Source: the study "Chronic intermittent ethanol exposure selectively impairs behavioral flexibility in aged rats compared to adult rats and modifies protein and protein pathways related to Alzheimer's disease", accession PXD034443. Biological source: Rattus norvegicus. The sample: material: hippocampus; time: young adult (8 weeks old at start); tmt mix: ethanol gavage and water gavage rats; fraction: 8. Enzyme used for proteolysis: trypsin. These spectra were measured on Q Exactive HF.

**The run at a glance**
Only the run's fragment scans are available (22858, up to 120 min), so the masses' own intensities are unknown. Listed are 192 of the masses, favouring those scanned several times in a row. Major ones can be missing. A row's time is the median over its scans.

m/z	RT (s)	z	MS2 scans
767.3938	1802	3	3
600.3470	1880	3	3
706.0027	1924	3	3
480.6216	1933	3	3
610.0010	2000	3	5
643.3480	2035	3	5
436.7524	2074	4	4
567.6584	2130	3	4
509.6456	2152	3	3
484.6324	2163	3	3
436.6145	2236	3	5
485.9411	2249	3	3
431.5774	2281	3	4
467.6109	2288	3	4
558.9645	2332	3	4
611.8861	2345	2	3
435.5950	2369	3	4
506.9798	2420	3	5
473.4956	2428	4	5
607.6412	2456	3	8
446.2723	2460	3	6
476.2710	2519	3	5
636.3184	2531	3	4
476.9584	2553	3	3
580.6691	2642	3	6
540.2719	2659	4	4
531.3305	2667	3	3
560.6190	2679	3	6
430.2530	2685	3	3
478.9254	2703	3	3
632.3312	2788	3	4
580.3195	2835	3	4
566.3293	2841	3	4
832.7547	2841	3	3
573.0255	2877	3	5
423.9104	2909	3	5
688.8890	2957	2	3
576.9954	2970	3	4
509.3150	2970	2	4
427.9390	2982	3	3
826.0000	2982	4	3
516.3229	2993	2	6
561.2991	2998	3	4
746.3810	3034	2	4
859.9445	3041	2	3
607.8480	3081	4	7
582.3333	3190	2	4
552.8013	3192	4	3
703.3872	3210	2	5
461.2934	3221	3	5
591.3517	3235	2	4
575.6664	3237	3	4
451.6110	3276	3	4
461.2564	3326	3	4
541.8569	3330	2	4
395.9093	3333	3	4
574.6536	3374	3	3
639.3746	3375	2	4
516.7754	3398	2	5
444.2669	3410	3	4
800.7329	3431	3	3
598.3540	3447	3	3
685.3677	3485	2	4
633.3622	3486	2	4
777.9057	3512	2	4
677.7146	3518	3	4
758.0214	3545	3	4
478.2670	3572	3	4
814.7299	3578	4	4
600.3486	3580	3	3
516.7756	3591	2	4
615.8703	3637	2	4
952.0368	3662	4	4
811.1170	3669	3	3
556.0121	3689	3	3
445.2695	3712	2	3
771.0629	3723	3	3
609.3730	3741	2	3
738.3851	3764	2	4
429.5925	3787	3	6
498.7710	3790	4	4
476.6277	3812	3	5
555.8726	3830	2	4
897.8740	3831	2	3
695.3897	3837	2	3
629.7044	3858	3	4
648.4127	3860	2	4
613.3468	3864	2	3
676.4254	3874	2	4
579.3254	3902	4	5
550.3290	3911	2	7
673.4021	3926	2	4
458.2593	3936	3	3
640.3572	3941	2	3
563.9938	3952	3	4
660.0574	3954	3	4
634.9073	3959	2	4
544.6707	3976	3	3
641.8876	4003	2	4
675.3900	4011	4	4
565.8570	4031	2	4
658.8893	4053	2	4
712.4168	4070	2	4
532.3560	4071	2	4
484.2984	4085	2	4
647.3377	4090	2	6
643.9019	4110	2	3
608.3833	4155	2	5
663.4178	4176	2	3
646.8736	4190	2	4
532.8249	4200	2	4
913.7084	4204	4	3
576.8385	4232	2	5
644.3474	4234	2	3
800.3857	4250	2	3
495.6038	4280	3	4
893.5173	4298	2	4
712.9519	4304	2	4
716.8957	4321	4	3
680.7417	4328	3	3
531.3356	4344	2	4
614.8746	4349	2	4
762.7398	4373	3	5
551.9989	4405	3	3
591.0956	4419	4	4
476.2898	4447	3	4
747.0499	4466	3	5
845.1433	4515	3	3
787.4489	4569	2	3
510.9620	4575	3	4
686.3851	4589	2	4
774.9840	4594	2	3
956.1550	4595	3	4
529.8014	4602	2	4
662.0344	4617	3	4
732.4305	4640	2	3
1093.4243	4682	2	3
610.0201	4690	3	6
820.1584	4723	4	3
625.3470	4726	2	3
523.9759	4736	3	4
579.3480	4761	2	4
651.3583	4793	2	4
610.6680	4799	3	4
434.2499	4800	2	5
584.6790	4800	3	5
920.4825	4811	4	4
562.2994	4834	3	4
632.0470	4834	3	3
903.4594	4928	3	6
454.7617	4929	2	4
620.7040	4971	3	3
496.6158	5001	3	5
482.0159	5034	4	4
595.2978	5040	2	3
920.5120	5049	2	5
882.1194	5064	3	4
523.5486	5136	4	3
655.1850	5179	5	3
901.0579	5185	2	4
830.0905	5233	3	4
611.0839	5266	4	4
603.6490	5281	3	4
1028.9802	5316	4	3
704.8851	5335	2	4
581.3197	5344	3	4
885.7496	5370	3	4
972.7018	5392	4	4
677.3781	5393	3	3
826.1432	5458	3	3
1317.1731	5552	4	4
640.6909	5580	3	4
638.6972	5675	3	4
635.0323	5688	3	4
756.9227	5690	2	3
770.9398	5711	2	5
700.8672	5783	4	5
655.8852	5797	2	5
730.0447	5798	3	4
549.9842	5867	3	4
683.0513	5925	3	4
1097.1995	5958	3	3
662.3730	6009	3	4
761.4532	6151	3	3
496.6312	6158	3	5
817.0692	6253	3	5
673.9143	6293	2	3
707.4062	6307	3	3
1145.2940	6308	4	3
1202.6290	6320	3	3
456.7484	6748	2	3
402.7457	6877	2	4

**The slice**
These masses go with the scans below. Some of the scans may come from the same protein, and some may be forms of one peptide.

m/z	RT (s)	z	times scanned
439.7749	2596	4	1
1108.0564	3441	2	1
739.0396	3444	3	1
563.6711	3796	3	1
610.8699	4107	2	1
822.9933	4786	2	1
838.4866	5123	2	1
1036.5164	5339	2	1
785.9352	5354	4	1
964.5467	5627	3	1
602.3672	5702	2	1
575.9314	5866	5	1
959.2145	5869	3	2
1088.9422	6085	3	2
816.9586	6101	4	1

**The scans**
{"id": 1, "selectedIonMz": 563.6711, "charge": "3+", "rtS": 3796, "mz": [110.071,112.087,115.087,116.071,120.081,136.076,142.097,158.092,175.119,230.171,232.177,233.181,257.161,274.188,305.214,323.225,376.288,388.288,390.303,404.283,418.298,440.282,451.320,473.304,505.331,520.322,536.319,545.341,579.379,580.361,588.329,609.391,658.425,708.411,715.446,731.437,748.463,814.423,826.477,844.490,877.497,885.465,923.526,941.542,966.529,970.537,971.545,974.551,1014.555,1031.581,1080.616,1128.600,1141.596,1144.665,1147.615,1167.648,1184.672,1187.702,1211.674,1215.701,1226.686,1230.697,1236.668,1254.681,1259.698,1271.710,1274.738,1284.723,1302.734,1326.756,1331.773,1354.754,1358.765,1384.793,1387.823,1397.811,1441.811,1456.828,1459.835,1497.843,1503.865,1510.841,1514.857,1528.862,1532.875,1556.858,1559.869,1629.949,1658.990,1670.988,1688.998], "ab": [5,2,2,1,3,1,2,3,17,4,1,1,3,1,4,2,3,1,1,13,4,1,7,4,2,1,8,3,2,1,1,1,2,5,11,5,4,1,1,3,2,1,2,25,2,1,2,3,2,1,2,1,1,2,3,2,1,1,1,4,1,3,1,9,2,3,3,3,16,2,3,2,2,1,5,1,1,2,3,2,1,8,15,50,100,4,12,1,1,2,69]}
Top candidate: [TMTpro]-ISSRPEGLASIVR (prob. 99%)
From: Tectonin beta-propeller repeat containing 2 (Tecpr2, A0ABK0LI88)
Annotation: immonium R-NH3 at 112.087, y1-NH3+ at 158.092, y1+ at 175.119, y2-NH3+ at 257.161, y2+ at 274.188, tag ion at 305.214, a1+ at 390.303, b1+ at 418.298, b2+ at 505.331, y5+ at 545.341, y6+ at 658.425, b11++ at 708.411, y7+ at 715.446, b4-NH3+ at 731.437, b4+ at 748.463, y8-H2O+ at 826.477, y8+ at 844.490, y9-H2O+ at 923.526, y9+ at 941.542, b6+ at 974.551, b7-NH3+ at 1014.555, b7+ at 1031.581, y10-NH3+ at 1080.616, b8+ at 1144.665, y11-NH3+ at 1167.648, y11+ at 1184.672, a9+ at 1187.702, b9+ at 1215.701, y12-NH3+ at 1254.681, y12+ at 1271.710, a10+ at 1274.738, b10-H2O+ at 1284.723, b10+ at 1302.734, b11-H2O+ at 1397.811, precursor+ at 1688.998

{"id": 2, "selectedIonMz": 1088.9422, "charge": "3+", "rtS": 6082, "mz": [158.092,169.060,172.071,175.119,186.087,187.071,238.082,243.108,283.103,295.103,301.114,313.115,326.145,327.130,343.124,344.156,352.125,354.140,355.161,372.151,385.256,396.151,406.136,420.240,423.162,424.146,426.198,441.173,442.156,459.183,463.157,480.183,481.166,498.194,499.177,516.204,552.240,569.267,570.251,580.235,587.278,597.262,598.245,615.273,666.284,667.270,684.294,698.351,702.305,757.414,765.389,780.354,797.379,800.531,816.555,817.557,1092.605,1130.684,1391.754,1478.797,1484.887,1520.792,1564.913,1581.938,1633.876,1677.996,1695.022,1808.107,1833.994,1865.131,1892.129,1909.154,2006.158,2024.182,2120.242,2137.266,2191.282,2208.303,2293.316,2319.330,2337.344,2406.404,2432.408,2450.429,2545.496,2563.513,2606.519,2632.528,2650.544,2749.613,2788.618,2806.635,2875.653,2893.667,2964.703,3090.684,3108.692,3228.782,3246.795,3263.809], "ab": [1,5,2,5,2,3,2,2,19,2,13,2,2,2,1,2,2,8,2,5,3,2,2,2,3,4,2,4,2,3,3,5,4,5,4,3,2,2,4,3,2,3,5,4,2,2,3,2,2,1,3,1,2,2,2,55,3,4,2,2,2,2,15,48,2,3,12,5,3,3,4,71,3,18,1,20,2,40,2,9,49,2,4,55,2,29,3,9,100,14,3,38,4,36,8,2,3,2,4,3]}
Top candidate: EGNASGVSLLEALDTILPPTRPTDK[TMTpro]PLR (prob. 99%)
From: Elongation factor 1-alpha 2 (Eef1a2, P62632)
Annotation: y1-NH3+ at 158.092, b2-H2O+ at 169.060, GN internal at 172.071, y1+ at 175.119, NA internal at 186.087, b2+ at 187.071, GNA internal at 243.108, b3-H2O+ at 283.103, b3+ at 301.114, a4+ at 344.156, b4-H2O+ at 354.140, b4+ at 372.151, y3+ at 385.256, b5-H2O+ at 441.173, b5-NH3+ at 442.156, b5+ at 459.183, b6-H2O+ at 498.194, b6-NH3+ at 499.177, b6+ at 516.204, a7+ at 587.278, b7-H2O+ at 597.262, b7-NH3+ at 598.245, b7+ at 615.273, b8-H2O+ at 684.294, b8+ at 702.305, b9-H2O+ at 797.379, y4-NH3+ at 800.531, y4+ at 817.557, y7+ at 1130.684, y10+ at 1484.887, y11-NH3+ at 1564.913, y11+ at 1581.938, y12-NH3+ at 1677.996, y12+ at 1695.022, y13+ at 1808.107, y14-NH3+ at 1892.129, y14+ at 1909.154, y15-H2O+ at 2006.158, y15+ at 2024.182, y16-NH3+ at 2120.242, y16+ at 2137.266, y17-NH3+ at 2191.282, y17+ at 2208.303, y18-H2O+ at 2319.330, y18+ at 2337.344, y19-H2O+ at 2432.408, y19+ at 2450.429, y20-H2O+ at 2545.496, y20+ at 2563.513, y21-H2O+ at 2632.528, y21+ at 2650.544, y22+ at 2749.613, y23-H2O+ at 2788.618, y23+ at 2806.635, y24-H2O+ at 2875.653, y24+ at 2893.667, y25+ at 2964.703, b27+ at 3090.684

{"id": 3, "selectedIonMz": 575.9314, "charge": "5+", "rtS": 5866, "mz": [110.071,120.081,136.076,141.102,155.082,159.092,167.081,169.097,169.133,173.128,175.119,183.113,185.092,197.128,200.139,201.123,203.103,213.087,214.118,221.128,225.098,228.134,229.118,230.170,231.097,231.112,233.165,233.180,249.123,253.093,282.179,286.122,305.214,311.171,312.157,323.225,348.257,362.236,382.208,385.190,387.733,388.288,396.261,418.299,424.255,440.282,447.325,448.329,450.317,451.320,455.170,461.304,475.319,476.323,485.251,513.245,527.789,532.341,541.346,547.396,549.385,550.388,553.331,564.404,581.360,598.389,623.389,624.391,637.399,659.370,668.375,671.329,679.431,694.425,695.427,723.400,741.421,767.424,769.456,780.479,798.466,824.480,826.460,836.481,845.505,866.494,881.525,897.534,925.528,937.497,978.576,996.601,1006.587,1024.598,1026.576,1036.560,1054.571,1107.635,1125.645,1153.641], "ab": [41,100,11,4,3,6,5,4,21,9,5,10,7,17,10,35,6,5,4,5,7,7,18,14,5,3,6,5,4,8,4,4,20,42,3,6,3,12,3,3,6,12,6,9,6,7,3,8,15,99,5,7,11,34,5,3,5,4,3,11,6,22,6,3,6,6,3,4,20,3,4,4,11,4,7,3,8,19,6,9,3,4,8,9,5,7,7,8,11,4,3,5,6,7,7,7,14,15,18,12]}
Top candidate: VETGILRPGMVVTFAPVNITTEVK[TMTpro] (prob. 90%)
From: Elongation factor 1-alpha 2 (Eef1a2, P62632)
Annotation: immonium F at 120.081, a2+ at 201.123, b2+ at 229.118, PGM internal at 286.122, tag ion at 305.214, PVN internal at 311.171, b3-H2O+ at 312.157, APVN internal at 382.208, PGMV internal at 385.190, PVNI internal at 424.255, y1+ at 451.320, b10++ at 527.789, y2+ at 550.388, b13-H2O++ at 668.375, y3+ at 679.431, b7+ at 769.456, y4+ at 780.479, y5+ at 881.525, a10+ at 1026.576, b10-H2O+ at 1036.560, b10+ at 1054.571, a11+ at 1125.645, b11+ at 1153.641

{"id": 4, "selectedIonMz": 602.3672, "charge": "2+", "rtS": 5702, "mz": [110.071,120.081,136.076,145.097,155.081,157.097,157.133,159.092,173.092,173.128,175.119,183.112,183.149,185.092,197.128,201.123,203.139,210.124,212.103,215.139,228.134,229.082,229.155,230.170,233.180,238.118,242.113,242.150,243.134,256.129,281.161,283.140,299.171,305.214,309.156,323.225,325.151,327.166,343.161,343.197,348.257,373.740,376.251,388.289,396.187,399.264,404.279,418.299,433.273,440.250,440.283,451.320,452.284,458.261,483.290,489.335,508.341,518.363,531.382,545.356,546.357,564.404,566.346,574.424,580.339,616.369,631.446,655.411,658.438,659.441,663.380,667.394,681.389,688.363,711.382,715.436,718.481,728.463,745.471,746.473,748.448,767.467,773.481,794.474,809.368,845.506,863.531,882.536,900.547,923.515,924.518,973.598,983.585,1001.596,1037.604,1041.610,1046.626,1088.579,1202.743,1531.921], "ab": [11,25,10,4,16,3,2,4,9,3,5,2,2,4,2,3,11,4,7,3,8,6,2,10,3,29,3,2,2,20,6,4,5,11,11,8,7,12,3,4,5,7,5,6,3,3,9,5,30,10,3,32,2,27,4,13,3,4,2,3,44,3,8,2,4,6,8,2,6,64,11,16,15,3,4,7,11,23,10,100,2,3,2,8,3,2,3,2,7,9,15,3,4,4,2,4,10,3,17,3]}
Top candidate: [TMTpro]-ALGLSQTPL (prob. 55%)
From: Olfactory receptor (Or6b3, D3ZTU1), if the peptide is right
Annotation: y2+ at 229.155, tag ion at 305.214, QTP-H2O internal at 309.156, QTP internal at 327.166, a1+ at 348.257, b1+ at 376.251, y4-H2O+ at 440.250, y4+ at 458.261, b2+ at 489.335, a3+ at 518.363, b3+ at 546.357, a4+ at 631.446, b4+ at 659.441, a5+ at 718.481, b5-H2O+ at 728.463, b5+ at 746.473
Probable second peptide in the scan: [TMTpro]-FGATLEIVTDK[TMTpro], charge 3, m/z 601.36; its peaks: y1+ at 451.320, y2+ at 566.346, b3+ at 580.339, y3+ at 667.394, b4+ at 681.389, b5+ at 794.474, b6+ at 923.515

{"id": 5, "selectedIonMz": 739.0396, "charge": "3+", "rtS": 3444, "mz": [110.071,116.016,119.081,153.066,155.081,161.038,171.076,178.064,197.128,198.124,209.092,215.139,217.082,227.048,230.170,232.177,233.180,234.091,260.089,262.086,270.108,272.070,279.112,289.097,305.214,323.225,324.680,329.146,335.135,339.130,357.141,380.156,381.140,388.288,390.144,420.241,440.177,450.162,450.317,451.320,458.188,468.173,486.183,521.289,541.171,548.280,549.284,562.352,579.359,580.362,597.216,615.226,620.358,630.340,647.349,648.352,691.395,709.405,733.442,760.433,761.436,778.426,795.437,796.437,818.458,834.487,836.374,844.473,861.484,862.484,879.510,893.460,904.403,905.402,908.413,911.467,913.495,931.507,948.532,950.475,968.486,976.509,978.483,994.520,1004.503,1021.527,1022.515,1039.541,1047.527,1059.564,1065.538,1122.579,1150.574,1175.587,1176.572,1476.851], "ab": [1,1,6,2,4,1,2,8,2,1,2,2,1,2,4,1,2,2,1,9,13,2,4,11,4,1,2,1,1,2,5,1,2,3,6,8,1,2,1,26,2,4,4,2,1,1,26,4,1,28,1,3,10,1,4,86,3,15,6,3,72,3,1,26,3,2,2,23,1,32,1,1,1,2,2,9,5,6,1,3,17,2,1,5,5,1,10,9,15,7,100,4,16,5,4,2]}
Top candidate: [TMTpro]-DEVITC[Carbamidomethyl]QPGDSEEK[TMTpro] (prob. 99%)
From: FRY microtubule binding protein (Fry, A0A096MKB4)
Annotation: PG internal at 155.081, IT-H2O internal at 197.128, IT internal at 215.139, SE internal at 217.082, TC[Carbamidomethyl]-CO internal at 234.091, GDS internal at 260.089, TC[Carbamidomethyl] internal at 262.086, PGD internal at 270.108, C[Carbamidomethyl]Q internal at 289.097, tag ion at 305.214, PGDS internal at 357.141, TC[Carbamidomethyl]Q internal at 390.144, b1+ at 420.241, y1+ at 451.320, PGDSE internal at 486.183, a2+ at 521.289, b2+ at 549.284, y2-H2O+ at 562.352, y2+ at 580.362, PGDSEE internal at 615.226, a3+ at 620.358, b3-H2O+ at 630.340, b3+ at 648.352, y3-H2O+ at 691.395, y3+ at 709.405, a4+ at 733.442, b4+ at 761.436, y4-H2O+ at 778.426, y4+ at 796.437, a5+ at 834.487, b5-H2O+ at 844.473, b5+ at 862.484, y5-H2O+ at 893.460, y5+ at 911.467, y6-H2O+ at 950.475, y6+ at 968.486, a6+ at 994.520, b6-H2O+ at 1004.503, b6+ at 1022.515, y7-H2O+ at 1047.527, y7+ at 1065.538, a7+ at 1122.579, b7+ at 1150.574, y8-H2O+ at 1175.587, y8-NH3+ at 1176.572

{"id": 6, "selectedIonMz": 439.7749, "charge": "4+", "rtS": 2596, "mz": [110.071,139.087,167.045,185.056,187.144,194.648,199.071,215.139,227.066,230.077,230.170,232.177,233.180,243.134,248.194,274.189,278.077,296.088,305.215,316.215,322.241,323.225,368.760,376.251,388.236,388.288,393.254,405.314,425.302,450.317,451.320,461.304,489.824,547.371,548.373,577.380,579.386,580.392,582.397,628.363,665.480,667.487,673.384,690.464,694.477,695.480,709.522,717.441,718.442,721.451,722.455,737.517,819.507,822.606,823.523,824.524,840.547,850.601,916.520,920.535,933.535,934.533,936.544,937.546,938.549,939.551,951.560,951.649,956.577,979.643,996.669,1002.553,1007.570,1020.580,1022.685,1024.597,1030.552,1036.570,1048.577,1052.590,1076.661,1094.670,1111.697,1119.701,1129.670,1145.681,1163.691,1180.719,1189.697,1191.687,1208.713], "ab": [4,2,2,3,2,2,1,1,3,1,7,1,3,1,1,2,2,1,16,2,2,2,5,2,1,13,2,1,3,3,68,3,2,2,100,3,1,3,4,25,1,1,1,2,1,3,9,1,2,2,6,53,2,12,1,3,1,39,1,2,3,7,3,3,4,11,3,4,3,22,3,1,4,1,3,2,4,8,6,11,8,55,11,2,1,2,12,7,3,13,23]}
Top candidate: [TMTpro]-K[TMTpro]LEDNPK[TMTpro] (prob. 98%)
From: Elongation factor 1-alpha 2 (Eef1a2, P62632)
Annotation: LE-CO internal at 215.139, DN internal at 230.077, LE internal at 243.134, tag ion at 305.215, y1+ at 451.320, y2+ at 548.373, a1+ at 709.522, b1+ at 737.517, a2+ at 822.606, b2+ at 850.601, a3+ at 951.649, b3+ at 979.643, b4-H2O+ at 1076.661, b4+ at 1094.670, a5+ at 1180.719, b5-NH3+ at 1191.687, b5+ at 1208.713

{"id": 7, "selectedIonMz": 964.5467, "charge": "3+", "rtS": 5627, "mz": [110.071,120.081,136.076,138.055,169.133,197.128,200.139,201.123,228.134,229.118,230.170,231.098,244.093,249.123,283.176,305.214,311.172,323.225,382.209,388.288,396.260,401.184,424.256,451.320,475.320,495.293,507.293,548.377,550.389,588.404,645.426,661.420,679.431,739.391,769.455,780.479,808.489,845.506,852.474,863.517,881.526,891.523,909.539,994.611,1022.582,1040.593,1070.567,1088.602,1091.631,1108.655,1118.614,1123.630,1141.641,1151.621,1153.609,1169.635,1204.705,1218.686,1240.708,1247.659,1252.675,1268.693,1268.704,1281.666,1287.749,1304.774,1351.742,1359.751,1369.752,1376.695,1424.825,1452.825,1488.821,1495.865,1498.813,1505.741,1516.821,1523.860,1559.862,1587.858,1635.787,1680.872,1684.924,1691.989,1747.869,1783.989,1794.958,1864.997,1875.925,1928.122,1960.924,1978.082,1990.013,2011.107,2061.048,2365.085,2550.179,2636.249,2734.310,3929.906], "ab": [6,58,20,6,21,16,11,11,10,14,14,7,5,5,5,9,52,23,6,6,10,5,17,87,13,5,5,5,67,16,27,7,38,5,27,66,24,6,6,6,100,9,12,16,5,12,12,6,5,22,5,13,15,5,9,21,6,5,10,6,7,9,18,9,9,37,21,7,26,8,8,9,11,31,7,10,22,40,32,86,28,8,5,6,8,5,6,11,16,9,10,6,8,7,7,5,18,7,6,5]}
Against scan 3, the neutral mass is about 16.00 Da heavier. Recurring here: scan 3's b2+, b7+, y1+, y2+, y3+, y4+ and y5+. Moved by the same mass: scan 3's b10+ to 1070.567, b11+ to 1169.635.
Top candidate: VETGILRP[Oxidation]GMVVTFAPVNITTEVK[TMTpro] (prob. 50%); VETGILRPGM[Oxidation]VVTFAPVNITTEVK[TMTpro] (prob. 45%)
Same sequence; the site is what is uncertain.
From: Elongation factor 1-alpha 2 (Eef1a2, P62632)
Annotation under the best match: immonium F at 120.081, PV-CO internal at 169.133, PV internal at 197.128, NI-CO internal at 200.139, a2+ at 201.123, NI internal at 228.134, b2+ at 229.118, ET internal at 231.098, TF internal at 249.123, tag ion at 305.214, PVN internal at 311.172, APVN internal at 382.209, P[Oxidation]GMV internal at 401.184, PVNI internal at 424.256, y1+ at 451.320, y2+ at 550.389, y3-H2O+ at 661.420, y3+ at 679.431, b7+ at 769.455, y4+ at 780.479, y5-H2O+ at 863.517, y5+ at 881.526, y6+ at 994.611, b10+ at 1070.567, y7-NH3+ at 1091.631, y7+ at 1108.655, a11+ at 1141.641, b11-H2O+ at 1151.621, b11+ at 1169.635, a12+ at 1240.708, b12+ at 1268.704, y9-NH3+ at 1287.749, y9+ at 1304.774, b13-H2O+ at 1351.742, b13+ at 1369.752, a14+ at 1488.821, b14-H2O+ at 1498.813, b14+ at 1516.821, a15+ at 1559.862, b15+ at 1587.858, b16+ at 1684.924, b17+ at 1783.989, b19+ at 2011.107

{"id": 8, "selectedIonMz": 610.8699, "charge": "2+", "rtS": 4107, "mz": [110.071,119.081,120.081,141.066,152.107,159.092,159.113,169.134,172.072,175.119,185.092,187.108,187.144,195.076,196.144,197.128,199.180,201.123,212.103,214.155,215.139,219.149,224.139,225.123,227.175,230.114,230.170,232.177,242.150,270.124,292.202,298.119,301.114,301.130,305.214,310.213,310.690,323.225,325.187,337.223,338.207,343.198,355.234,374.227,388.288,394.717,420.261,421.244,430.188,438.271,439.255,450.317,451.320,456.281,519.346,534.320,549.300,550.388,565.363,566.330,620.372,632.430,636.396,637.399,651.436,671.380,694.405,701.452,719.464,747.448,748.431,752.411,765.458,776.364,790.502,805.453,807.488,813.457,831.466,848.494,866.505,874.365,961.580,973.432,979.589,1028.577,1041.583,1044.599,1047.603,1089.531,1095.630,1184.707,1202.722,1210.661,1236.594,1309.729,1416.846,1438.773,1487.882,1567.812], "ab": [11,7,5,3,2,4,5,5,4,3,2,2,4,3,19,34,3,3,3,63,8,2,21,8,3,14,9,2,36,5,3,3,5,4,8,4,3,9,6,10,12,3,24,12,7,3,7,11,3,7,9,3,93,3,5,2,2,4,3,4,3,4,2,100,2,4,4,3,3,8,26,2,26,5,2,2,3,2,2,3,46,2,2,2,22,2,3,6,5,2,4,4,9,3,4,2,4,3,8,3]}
Top candidate: QLLTQWK[TMTpro] (prob. 99%)
From: FRY microtubule binding protein (Fry, A0A096MKB4)
Annotation: immonium W at 159.092, LT-CO internal at 187.144, LT-H2O internal at 197.128, LL-CO internal at 199.180, TQ-H2O internal at 212.103, a2+ at 214.155, LT internal at 215.139, b2-H2O+ at 224.139, b2-NH3+ at 225.123, LL internal at 227.175, TQ internal at 230.114, b2+ at 242.150, tag ion at 305.214, LTQ-H2O internal at 325.187, b3-H2O+ at 337.223, b3-NH3+ at 338.207, LTQ internal at 343.198, b3+ at 355.234, b4-H2O+ at 438.271, b4-NH3+ at 439.255, y1+ at 451.320, b4+ at 456.281, b5-H2O+ at 566.330, y2-NH3+ at 620.372, y2+ at 637.399, y3-H2O+ at 747.448, y3-NH3+ at 748.431, b6-H2O+ at 752.411, y3+ at 765.458, y4-H2O+ at 848.494, y4+ at 866.505, y5-H2O+ at 961.580, y5+ at 979.589

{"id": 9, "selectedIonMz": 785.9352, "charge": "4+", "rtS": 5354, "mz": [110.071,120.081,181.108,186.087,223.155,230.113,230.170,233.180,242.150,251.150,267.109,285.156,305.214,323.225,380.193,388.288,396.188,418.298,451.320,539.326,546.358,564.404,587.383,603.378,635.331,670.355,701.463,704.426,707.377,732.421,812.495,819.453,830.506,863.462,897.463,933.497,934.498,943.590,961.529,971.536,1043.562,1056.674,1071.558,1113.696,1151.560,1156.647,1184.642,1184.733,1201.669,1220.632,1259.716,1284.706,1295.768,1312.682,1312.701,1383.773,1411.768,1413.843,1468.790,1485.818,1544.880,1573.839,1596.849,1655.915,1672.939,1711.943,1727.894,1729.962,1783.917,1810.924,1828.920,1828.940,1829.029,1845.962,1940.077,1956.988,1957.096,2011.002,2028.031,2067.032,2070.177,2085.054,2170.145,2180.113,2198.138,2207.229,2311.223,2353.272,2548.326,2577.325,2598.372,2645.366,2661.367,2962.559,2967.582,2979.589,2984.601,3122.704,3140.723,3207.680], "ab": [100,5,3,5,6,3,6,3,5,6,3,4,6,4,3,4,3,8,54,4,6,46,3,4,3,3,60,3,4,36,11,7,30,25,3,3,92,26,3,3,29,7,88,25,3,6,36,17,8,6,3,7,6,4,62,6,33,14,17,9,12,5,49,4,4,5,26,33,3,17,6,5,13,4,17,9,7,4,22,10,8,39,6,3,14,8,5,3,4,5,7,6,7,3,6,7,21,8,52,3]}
Top candidate: [TMTpro]-LQGEMAHIQVGQMTQAGLLEHLK[TMTpro] (prob. 99%)
From: Golgin A3 (Golga3, D3ZLD5)
Annotation: immonium H at 110.071, QG internal at 186.087, HI-CO internal at 223.155, TQ internal at 230.113, IQ internal at 242.150, HI internal at 251.150, EH internal at 267.109, QVG internal at 285.156, tag ion at 305.214, LEH internal at 380.193, b1+ at 418.298, y1+ at 451.320, b2+ at 546.358, y2+ at 564.404, b3+ at 603.378, y3+ at 701.463, a4+ at 704.426, b4+ at 732.421, y4-H2O+ at 812.495, y4+ at 830.506, b5+ at 863.462, b6+ at 934.498, y5+ at 943.590, a7+ at 1043.562, y6+ at 1056.674, b7+ at 1071.558, y7+ at 1113.696, a8+ at 1156.647, b8+ at 1184.642, y8+ at 1184.733, b20++ at 1220.632, a9+ at 1284.706, y9-NH3+ at 1295.768, b9+ at 1312.701, a10+ at 1383.773, b10+ at 1411.768, y10+ at 1413.843, b11+ at 1468.790, y11+ at 1544.880, b12+ at 1596.849, y12-NH3+ at 1655.915, y12+ at 1672.939, y13-H2O+ at 1711.943, b13+ at 1727.894, y13+ at 1729.962, b14-H2O+ at 1810.924, b14+ at 1828.940, y14+ at 1829.029, b15+ at 1956.988, y15+ at 1957.096, b16-NH3+ at 2011.002, b16+ at 2028.031, b17-H2O+ at 2067.032, y16+ at 2070.177, b17+ at 2085.054, a18+ at 2170.145, b18-H2O+ at 2180.113, b18+ at 2198.138, y17+ at 2207.229, b19+ at 2311.223, b21+ at 2577.325, precursor+ at 3140.723

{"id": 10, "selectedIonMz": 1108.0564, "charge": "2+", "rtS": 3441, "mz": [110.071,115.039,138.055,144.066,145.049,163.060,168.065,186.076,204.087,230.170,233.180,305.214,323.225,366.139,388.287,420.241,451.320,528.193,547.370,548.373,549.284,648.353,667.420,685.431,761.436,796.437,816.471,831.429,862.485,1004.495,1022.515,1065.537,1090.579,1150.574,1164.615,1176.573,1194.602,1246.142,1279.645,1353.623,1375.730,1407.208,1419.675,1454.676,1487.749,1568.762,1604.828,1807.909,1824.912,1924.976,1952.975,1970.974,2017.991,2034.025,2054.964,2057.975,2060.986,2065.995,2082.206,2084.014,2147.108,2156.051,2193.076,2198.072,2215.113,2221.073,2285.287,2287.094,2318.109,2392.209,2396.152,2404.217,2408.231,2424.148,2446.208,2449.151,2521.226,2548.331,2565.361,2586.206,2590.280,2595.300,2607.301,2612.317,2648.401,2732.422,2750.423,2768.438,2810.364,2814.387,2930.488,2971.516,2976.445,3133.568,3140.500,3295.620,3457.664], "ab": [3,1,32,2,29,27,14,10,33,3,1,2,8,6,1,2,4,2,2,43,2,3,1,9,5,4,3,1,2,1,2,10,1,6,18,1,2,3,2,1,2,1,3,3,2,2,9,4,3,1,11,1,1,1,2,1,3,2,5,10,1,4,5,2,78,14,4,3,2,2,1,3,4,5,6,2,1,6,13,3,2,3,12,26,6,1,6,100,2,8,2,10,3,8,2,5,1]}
Same neutral mass as scan 5, at another charge and at about the same time. Shared peaks include scan 5's b3+, b4+, b5+, b6+, b7+, y1+, y4+ and y7+.
Top candidate: [TMTpro]-DEVITC[Carbamidomethyl]QPGDSEEK[TMTpro] (prob. 90%)
From: FRY microtubule binding protein (Fry, A0A096MKB4)
Annotation: tag ion at 305.214, b1+ at 420.241, y1+ at 451.320, b2+ at 549.284, b3+ at 648.353, b4+ at 761.436, y4+ at 796.437, b5+ at 862.485, b6-H2O+ at 1004.495, b6+ at 1022.515, y7+ at 1065.537, b7+ at 1150.574, y8-NH3+ at 1176.573, y9+ at 1353.623, b10+ at 1419.675, y10+ at 1454.676, precursor+ at 2215.113

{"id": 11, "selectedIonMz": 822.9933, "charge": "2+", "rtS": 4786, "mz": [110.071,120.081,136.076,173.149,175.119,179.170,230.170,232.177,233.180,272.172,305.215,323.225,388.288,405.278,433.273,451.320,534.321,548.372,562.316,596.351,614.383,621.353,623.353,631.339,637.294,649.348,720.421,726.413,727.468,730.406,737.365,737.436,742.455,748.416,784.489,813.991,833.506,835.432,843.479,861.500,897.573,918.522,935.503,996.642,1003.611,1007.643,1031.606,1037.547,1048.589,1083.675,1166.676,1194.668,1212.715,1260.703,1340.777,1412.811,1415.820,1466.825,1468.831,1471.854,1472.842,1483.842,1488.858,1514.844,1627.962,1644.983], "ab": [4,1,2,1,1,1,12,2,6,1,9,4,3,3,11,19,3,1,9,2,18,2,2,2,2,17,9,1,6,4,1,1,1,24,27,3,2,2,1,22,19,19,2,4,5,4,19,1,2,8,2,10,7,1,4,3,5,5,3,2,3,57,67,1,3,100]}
Top candidate: [TMTpro]-QESVLGLYK[TMTpro] (prob. 99%)
From: Mitochondrial basic amino acids transporter (Slc25a29, Q5HZE0)
Annotation: immonium Y at 136.076, tag ion at 305.215, a1+ at 405.278, b1+ at 433.273, y1+ at 451.320, a2+ at 534.321, b2+ at 562.316, y2+ at 614.383, a3+ at 621.353, b3-H2O+ at 631.339, b3+ at 649.348, a4+ at 720.421, y3+ at 727.468, b4-H2O+ at 730.406, b4+ at 748.416, y4+ at 784.489, precursor-H2O++ at 813.991, a5+ at 833.506, b5+ at 861.500, y5+ at 897.573, b6+ at 918.522, y6+ at 996.642, a7+ at 1003.611, b7+ at 1031.606, y7+ at 1083.675, a8+ at 1166.676, b8+ at 1194.668, y8+ at 1212.715, precursor+ at 1644.983

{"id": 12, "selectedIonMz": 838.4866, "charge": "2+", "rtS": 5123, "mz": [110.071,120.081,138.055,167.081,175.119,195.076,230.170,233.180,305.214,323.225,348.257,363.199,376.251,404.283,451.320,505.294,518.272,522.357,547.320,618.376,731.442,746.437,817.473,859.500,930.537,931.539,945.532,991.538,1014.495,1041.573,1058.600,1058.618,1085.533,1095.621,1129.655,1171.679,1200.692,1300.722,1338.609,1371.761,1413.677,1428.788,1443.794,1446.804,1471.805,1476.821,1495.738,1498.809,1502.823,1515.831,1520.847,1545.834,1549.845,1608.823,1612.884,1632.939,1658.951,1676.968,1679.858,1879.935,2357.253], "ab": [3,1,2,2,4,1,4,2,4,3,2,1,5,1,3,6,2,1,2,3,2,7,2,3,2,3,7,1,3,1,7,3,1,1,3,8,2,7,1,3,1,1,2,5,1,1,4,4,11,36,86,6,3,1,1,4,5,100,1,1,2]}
Top candidate: [TMTpro]-AELQAQLAALSTR (prob. 99%)
From: Golgin A3 (Golga3, D3ZLD5)
Annotation: y1+ at 175.119, tag ion at 305.214, a1+ at 348.257, y3+ at 363.199, b1+ at 376.251, b2+ at 505.294, y5+ at 547.320, b3+ at 618.376, y7+ at 731.442, b4+ at 746.437, b5+ at 817.473, y8+ at 859.500, y9+ at 930.537, b6+ at 945.532, y10+ at 1058.600, b7+ at 1058.618, b8+ at 1129.655, y11+ at 1171.679, b9+ at 1200.692, y12+ at 1300.722

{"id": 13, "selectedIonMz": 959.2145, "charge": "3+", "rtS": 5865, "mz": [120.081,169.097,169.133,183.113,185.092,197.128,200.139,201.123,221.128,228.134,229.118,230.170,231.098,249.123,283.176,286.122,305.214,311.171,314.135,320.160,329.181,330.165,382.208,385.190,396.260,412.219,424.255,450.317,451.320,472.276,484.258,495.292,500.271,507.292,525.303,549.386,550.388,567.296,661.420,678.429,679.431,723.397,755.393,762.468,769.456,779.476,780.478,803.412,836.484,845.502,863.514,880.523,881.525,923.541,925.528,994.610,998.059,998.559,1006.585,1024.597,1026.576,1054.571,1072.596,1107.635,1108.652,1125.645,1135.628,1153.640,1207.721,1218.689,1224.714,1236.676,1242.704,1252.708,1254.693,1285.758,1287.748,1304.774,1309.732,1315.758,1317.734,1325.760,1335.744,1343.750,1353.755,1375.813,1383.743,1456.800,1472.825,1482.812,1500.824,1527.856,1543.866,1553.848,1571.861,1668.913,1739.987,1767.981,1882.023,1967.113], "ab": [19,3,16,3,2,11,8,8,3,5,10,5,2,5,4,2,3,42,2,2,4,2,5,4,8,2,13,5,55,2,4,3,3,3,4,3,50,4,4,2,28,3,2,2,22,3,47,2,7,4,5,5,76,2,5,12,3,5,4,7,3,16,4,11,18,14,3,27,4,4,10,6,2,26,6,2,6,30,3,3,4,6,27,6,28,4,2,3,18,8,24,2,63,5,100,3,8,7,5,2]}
Same neutral mass as scan 3, at another charge and at about the same time. The peaks in common include scan 3's b7+, b10+, b11+, y1+, y2+, y3+, y4+ and y5+.
Top candidate: VETGILRPGMVVTFAPVNITTEVK[TMTpro] (prob. 99%)
From: Elongation factor 1-alpha 2 (Eef1a2, P62632)
Annotation: immonium F at 120.081, AP internal at 169.097, PV-CO internal at 169.133, PV internal at 197.128, NI-CO internal at 200.139, a2+ at 201.123, TF-CO internal at 221.128, NI internal at 228.134, b2+ at 229.118, ET internal at 231.098, TF internal at 249.123, PGM internal at 286.122, tag ion at 305.214, PVN internal at 311.171, TFA internal at 320.160, NIT internal at 329.181, b3+ at 330.165, APVN internal at 382.208, PGMV internal at 385.190, PVNI internal at 424.255, y1+ at 451.320, a5+ at 472.276, PGMVV internal at 484.258, b5+ at 500.271, PVNIT internal at 525.303, y2+ at 550.388, y3-H2O+ at 661.420, y3+ at 679.431, y4-H2O+ at 762.468, b7+ at 769.456, y4+ at 780.478, y5-H2O+ at 863.514, y5+ at 881.525, y6+ at 994.610, b19++ at 998.059, b19++ isotope at 998.559, a10+ at 1026.576, b10+ at 1054.571, y7+ at 1108.652, a11+ at 1125.645, b11-H2O+ at 1135.628, b11+ at 1153.640, y8+ at 1207.721, a12+ at 1224.714, b12+ at 1252.708, y9-NH3+ at 1287.748, y9+ at 1304.774, y22-NH3++ at 1315.758, a13+ at 1325.760, b13-H2O+ at 1335.744, b13+ at 1353.755, y10+ at 1375.813, a14+ at 1472.825, b14-H2O+ at 1482.812, b14+ at 1500.824, a15+ at 1543.866, b15-H2O+ at 1553.848, b15+ at 1571.861, b16+ at 1668.913, a17+ at 1739.987, b17+ at 1767.981, b18+ at 1882.023

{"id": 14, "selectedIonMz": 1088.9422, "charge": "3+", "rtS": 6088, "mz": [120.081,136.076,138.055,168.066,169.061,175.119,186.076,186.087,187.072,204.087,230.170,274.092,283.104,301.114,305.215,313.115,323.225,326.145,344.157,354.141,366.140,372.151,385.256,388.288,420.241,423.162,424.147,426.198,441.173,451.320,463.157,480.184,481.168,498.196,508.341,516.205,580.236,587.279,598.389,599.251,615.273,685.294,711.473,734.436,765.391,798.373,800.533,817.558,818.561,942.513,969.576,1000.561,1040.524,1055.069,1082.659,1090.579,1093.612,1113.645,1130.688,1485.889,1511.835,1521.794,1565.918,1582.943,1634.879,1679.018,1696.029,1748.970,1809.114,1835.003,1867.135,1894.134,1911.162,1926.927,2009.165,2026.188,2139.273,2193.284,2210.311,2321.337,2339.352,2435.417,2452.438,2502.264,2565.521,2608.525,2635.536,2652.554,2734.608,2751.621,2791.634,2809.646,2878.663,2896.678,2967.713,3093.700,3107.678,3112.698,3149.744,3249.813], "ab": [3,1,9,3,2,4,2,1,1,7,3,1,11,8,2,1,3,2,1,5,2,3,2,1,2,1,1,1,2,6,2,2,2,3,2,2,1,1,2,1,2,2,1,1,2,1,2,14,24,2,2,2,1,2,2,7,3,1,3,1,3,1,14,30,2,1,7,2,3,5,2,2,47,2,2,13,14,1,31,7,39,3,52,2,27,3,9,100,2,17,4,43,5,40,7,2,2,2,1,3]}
Same precursor as scan 2 and at about the same time. Recurring here: scan 2's b3+, b4+, b6+, b7+, y1+, y3+, y4+ and y7+.
Top candidate: EGNASGVSLLEALDTILPPTRPTDK[TMTpro]PLR (prob. 90%)
From: Elongation factor 1-alpha 2 (Eef1a2, P62632)
Annotation: b2-H2O+ at 169.061, y1+ at 175.119, b2+ at 187.072, b3-H2O+ at 283.104, b3+ at 301.114, tag ion at 305.215, a4+ at 344.157, b4-H2O+ at 354.141, b4+ at 372.151, y3+ at 385.256, b5-H2O+ at 441.173, b6-H2O+ at 498.196, b6+ at 516.205, a7+ at 587.279, b7+ at 615.273, y10-NH3++ at 734.436, y4-NH3+ at 800.533, y4+ at 817.558, y7+ at 1130.688

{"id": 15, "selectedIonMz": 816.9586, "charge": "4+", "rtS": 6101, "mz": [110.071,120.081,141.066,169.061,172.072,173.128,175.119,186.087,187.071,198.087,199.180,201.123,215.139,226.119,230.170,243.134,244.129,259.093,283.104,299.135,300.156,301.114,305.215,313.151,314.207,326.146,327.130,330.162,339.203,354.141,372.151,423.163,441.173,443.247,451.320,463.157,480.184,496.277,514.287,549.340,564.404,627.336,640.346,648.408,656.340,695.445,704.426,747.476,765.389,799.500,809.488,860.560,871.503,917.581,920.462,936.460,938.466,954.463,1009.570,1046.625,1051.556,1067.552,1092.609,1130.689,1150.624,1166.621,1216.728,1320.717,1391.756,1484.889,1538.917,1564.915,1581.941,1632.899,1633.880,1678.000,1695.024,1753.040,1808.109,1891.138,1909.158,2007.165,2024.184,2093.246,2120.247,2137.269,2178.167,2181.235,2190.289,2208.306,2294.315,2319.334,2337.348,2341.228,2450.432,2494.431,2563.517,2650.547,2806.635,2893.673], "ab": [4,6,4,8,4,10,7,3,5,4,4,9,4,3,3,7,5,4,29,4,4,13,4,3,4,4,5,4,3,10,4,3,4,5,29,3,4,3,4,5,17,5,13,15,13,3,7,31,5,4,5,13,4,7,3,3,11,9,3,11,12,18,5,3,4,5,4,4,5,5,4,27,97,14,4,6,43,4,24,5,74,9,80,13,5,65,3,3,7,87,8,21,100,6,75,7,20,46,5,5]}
The same neutral mass as scan 2, at another charge and at about the same time. Shared peaks include scan 2's y16+, y17+, y18+, y19+, y20+, y21+, y23+ and y24+.
Top candidate: EGNASGVSLLEALDTILPPTRPTDK[TMTpro]PLR (prob. 99%)
From: Elongation factor 1-alpha 2 (Eef1a2, P62632)
Annotation: b2-H2O+ at 169.061, GN internal at 172.072, SL-CO internal at 173.128, y1+ at 175.119, NA internal at 186.087, b2+ at 187.071, SL internal at 201.123, TI internal at 215.139, SGV-H2O internal at 226.119, LE internal at 243.134, SGV internal at 244.129, b3-H2O+ at 283.104, ALD internal at 300.156, b3+ at 301.114, tag ion at 305.215, SLL internal at 314.207, b4-H2O+ at 354.141, b4+ at 372.151, b5-H2O+ at 441.173, SLLE internal at 443.247, y7+ at 1130.689, y10+ at 1484.889, y11-NH3+ at 1564.915, y11+ at 1581.941, y12-NH3+ at 1678.000, y12+ at 1695.024, y13+ at 1808.109, y14-H2O+ at 1891.138, y14+ at 1909.158, y15-NH3+ at 2007.165, y15+ at 2024.184, y16-NH3+ at 2120.247, y16+ at 2137.269, y17-H2O+ at 2190.289, y17+ at 2208.306, y18-H2O+ at 2319.334, y18+ at 2337.348, y19+ at 2450.432, y20+ at 2563.517, y21+ at 2650.547, y23+ at 2806.635, y24+ at 2893.673

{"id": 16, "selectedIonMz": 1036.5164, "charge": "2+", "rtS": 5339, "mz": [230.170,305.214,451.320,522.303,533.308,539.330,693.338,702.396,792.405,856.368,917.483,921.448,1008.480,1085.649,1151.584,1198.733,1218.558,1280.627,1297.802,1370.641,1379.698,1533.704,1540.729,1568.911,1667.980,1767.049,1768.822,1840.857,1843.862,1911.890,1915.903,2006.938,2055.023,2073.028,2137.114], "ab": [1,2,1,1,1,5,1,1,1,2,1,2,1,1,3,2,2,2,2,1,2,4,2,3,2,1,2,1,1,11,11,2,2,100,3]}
Top candidate: [TMTpro]-PMC[Carbamidomethyl]VESFSQYPPLGR (prob. 99%)
From: Elongation factor 1-alpha 2 (Eef1a2, P62632)
Annotation: tag ion at 305.214, y5-NH3+ at 522.303, b2+ at 533.308, y5+ at 539.330, b3+ at 693.338, y6+ at 702.396, b4+ at 792.405, y8+ at 917.483, b5+ at 921.448, b6+ at 1008.480, y10+ at 1151.584, y11+ at 1280.627, b9+ at 1370.641, y12+ at 1379.698, b10+ at 1533.704

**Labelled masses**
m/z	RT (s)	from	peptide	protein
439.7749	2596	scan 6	[TMTpro]-K[TMTpro]LEDNPK[TMTpro]	Eef1a2
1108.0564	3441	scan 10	[TMTpro]-DEVITC[Carbamidomethyl]QPGDSEEK[TMTpro]	Fry
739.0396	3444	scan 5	[TMTpro]-DEVITC[Carbamidomethyl]QPGDSEEK[TMTpro]	Fry
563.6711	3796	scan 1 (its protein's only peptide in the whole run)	[TMTpro]-ISSRPEGLASIVR	Tecpr2 (rests on one peptide)
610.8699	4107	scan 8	QLLTQWK[TMTpro]	Fry
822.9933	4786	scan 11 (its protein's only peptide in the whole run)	[TMTpro]-QESVLGLYK[TMTpro]	Slc25a29 (rests on one peptide)
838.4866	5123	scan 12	[TMTpro]-AELQAQLAALSTR	Golga3
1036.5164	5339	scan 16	[TMTpro]-PMC[Carbamidomethyl]VESFSQYPPLGR	Eef1a2
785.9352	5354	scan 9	[TMTpro]-LQGEMAHIQVGQMTQAGLLEHLK[TMTpro]	Golga3
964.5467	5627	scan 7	VETGILRP[Oxidation]GMVVTFAPVNITTEVK[TMTpro] (site uncertain)	Eef1a2
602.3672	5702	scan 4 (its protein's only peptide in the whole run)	[TMTpro]-ALGLSQTPL (uncertain)	Or6b3, if the peptide is right (rests on one peptide)
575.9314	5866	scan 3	VETGILRPGMVVTFAPVNITTEVK[TMTpro]	Eef1a2
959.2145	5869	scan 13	VETGILRPGMVVTFAPVNITTEVK[TMTpro]	Eef1a2
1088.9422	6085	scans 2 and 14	EGNASGVSLLEALDTILPPTRPTDK[TMTpro]PLR	Eef1a2
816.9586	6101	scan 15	EGNASGVSLLEALDTILPPTRPTDK[TMTpro]PLR	Eef1a2

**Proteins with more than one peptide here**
- Scans 2, 3, 6, 7, 13, 14, 15 and 16: 4 peptides of Elongation factor 1-alpha 2 (Eef1a2, P62632). These scans cover residues 220-247, 267-290, 386-392 and 409-423 of its 463 residues.
- Scans 5, 8 and 10: 2 peptides of FRY microtubule binding protein (Fry, A0A096MKB4). These scans cover residues 736-742 and 2853-2866 of its 3056 residues.
- Scans 9 and 12: 2 peptides of Golgin A3 (Golga3, D3ZLD5). These scans cover residues 432-444 and 588-610 of its 1487 residues.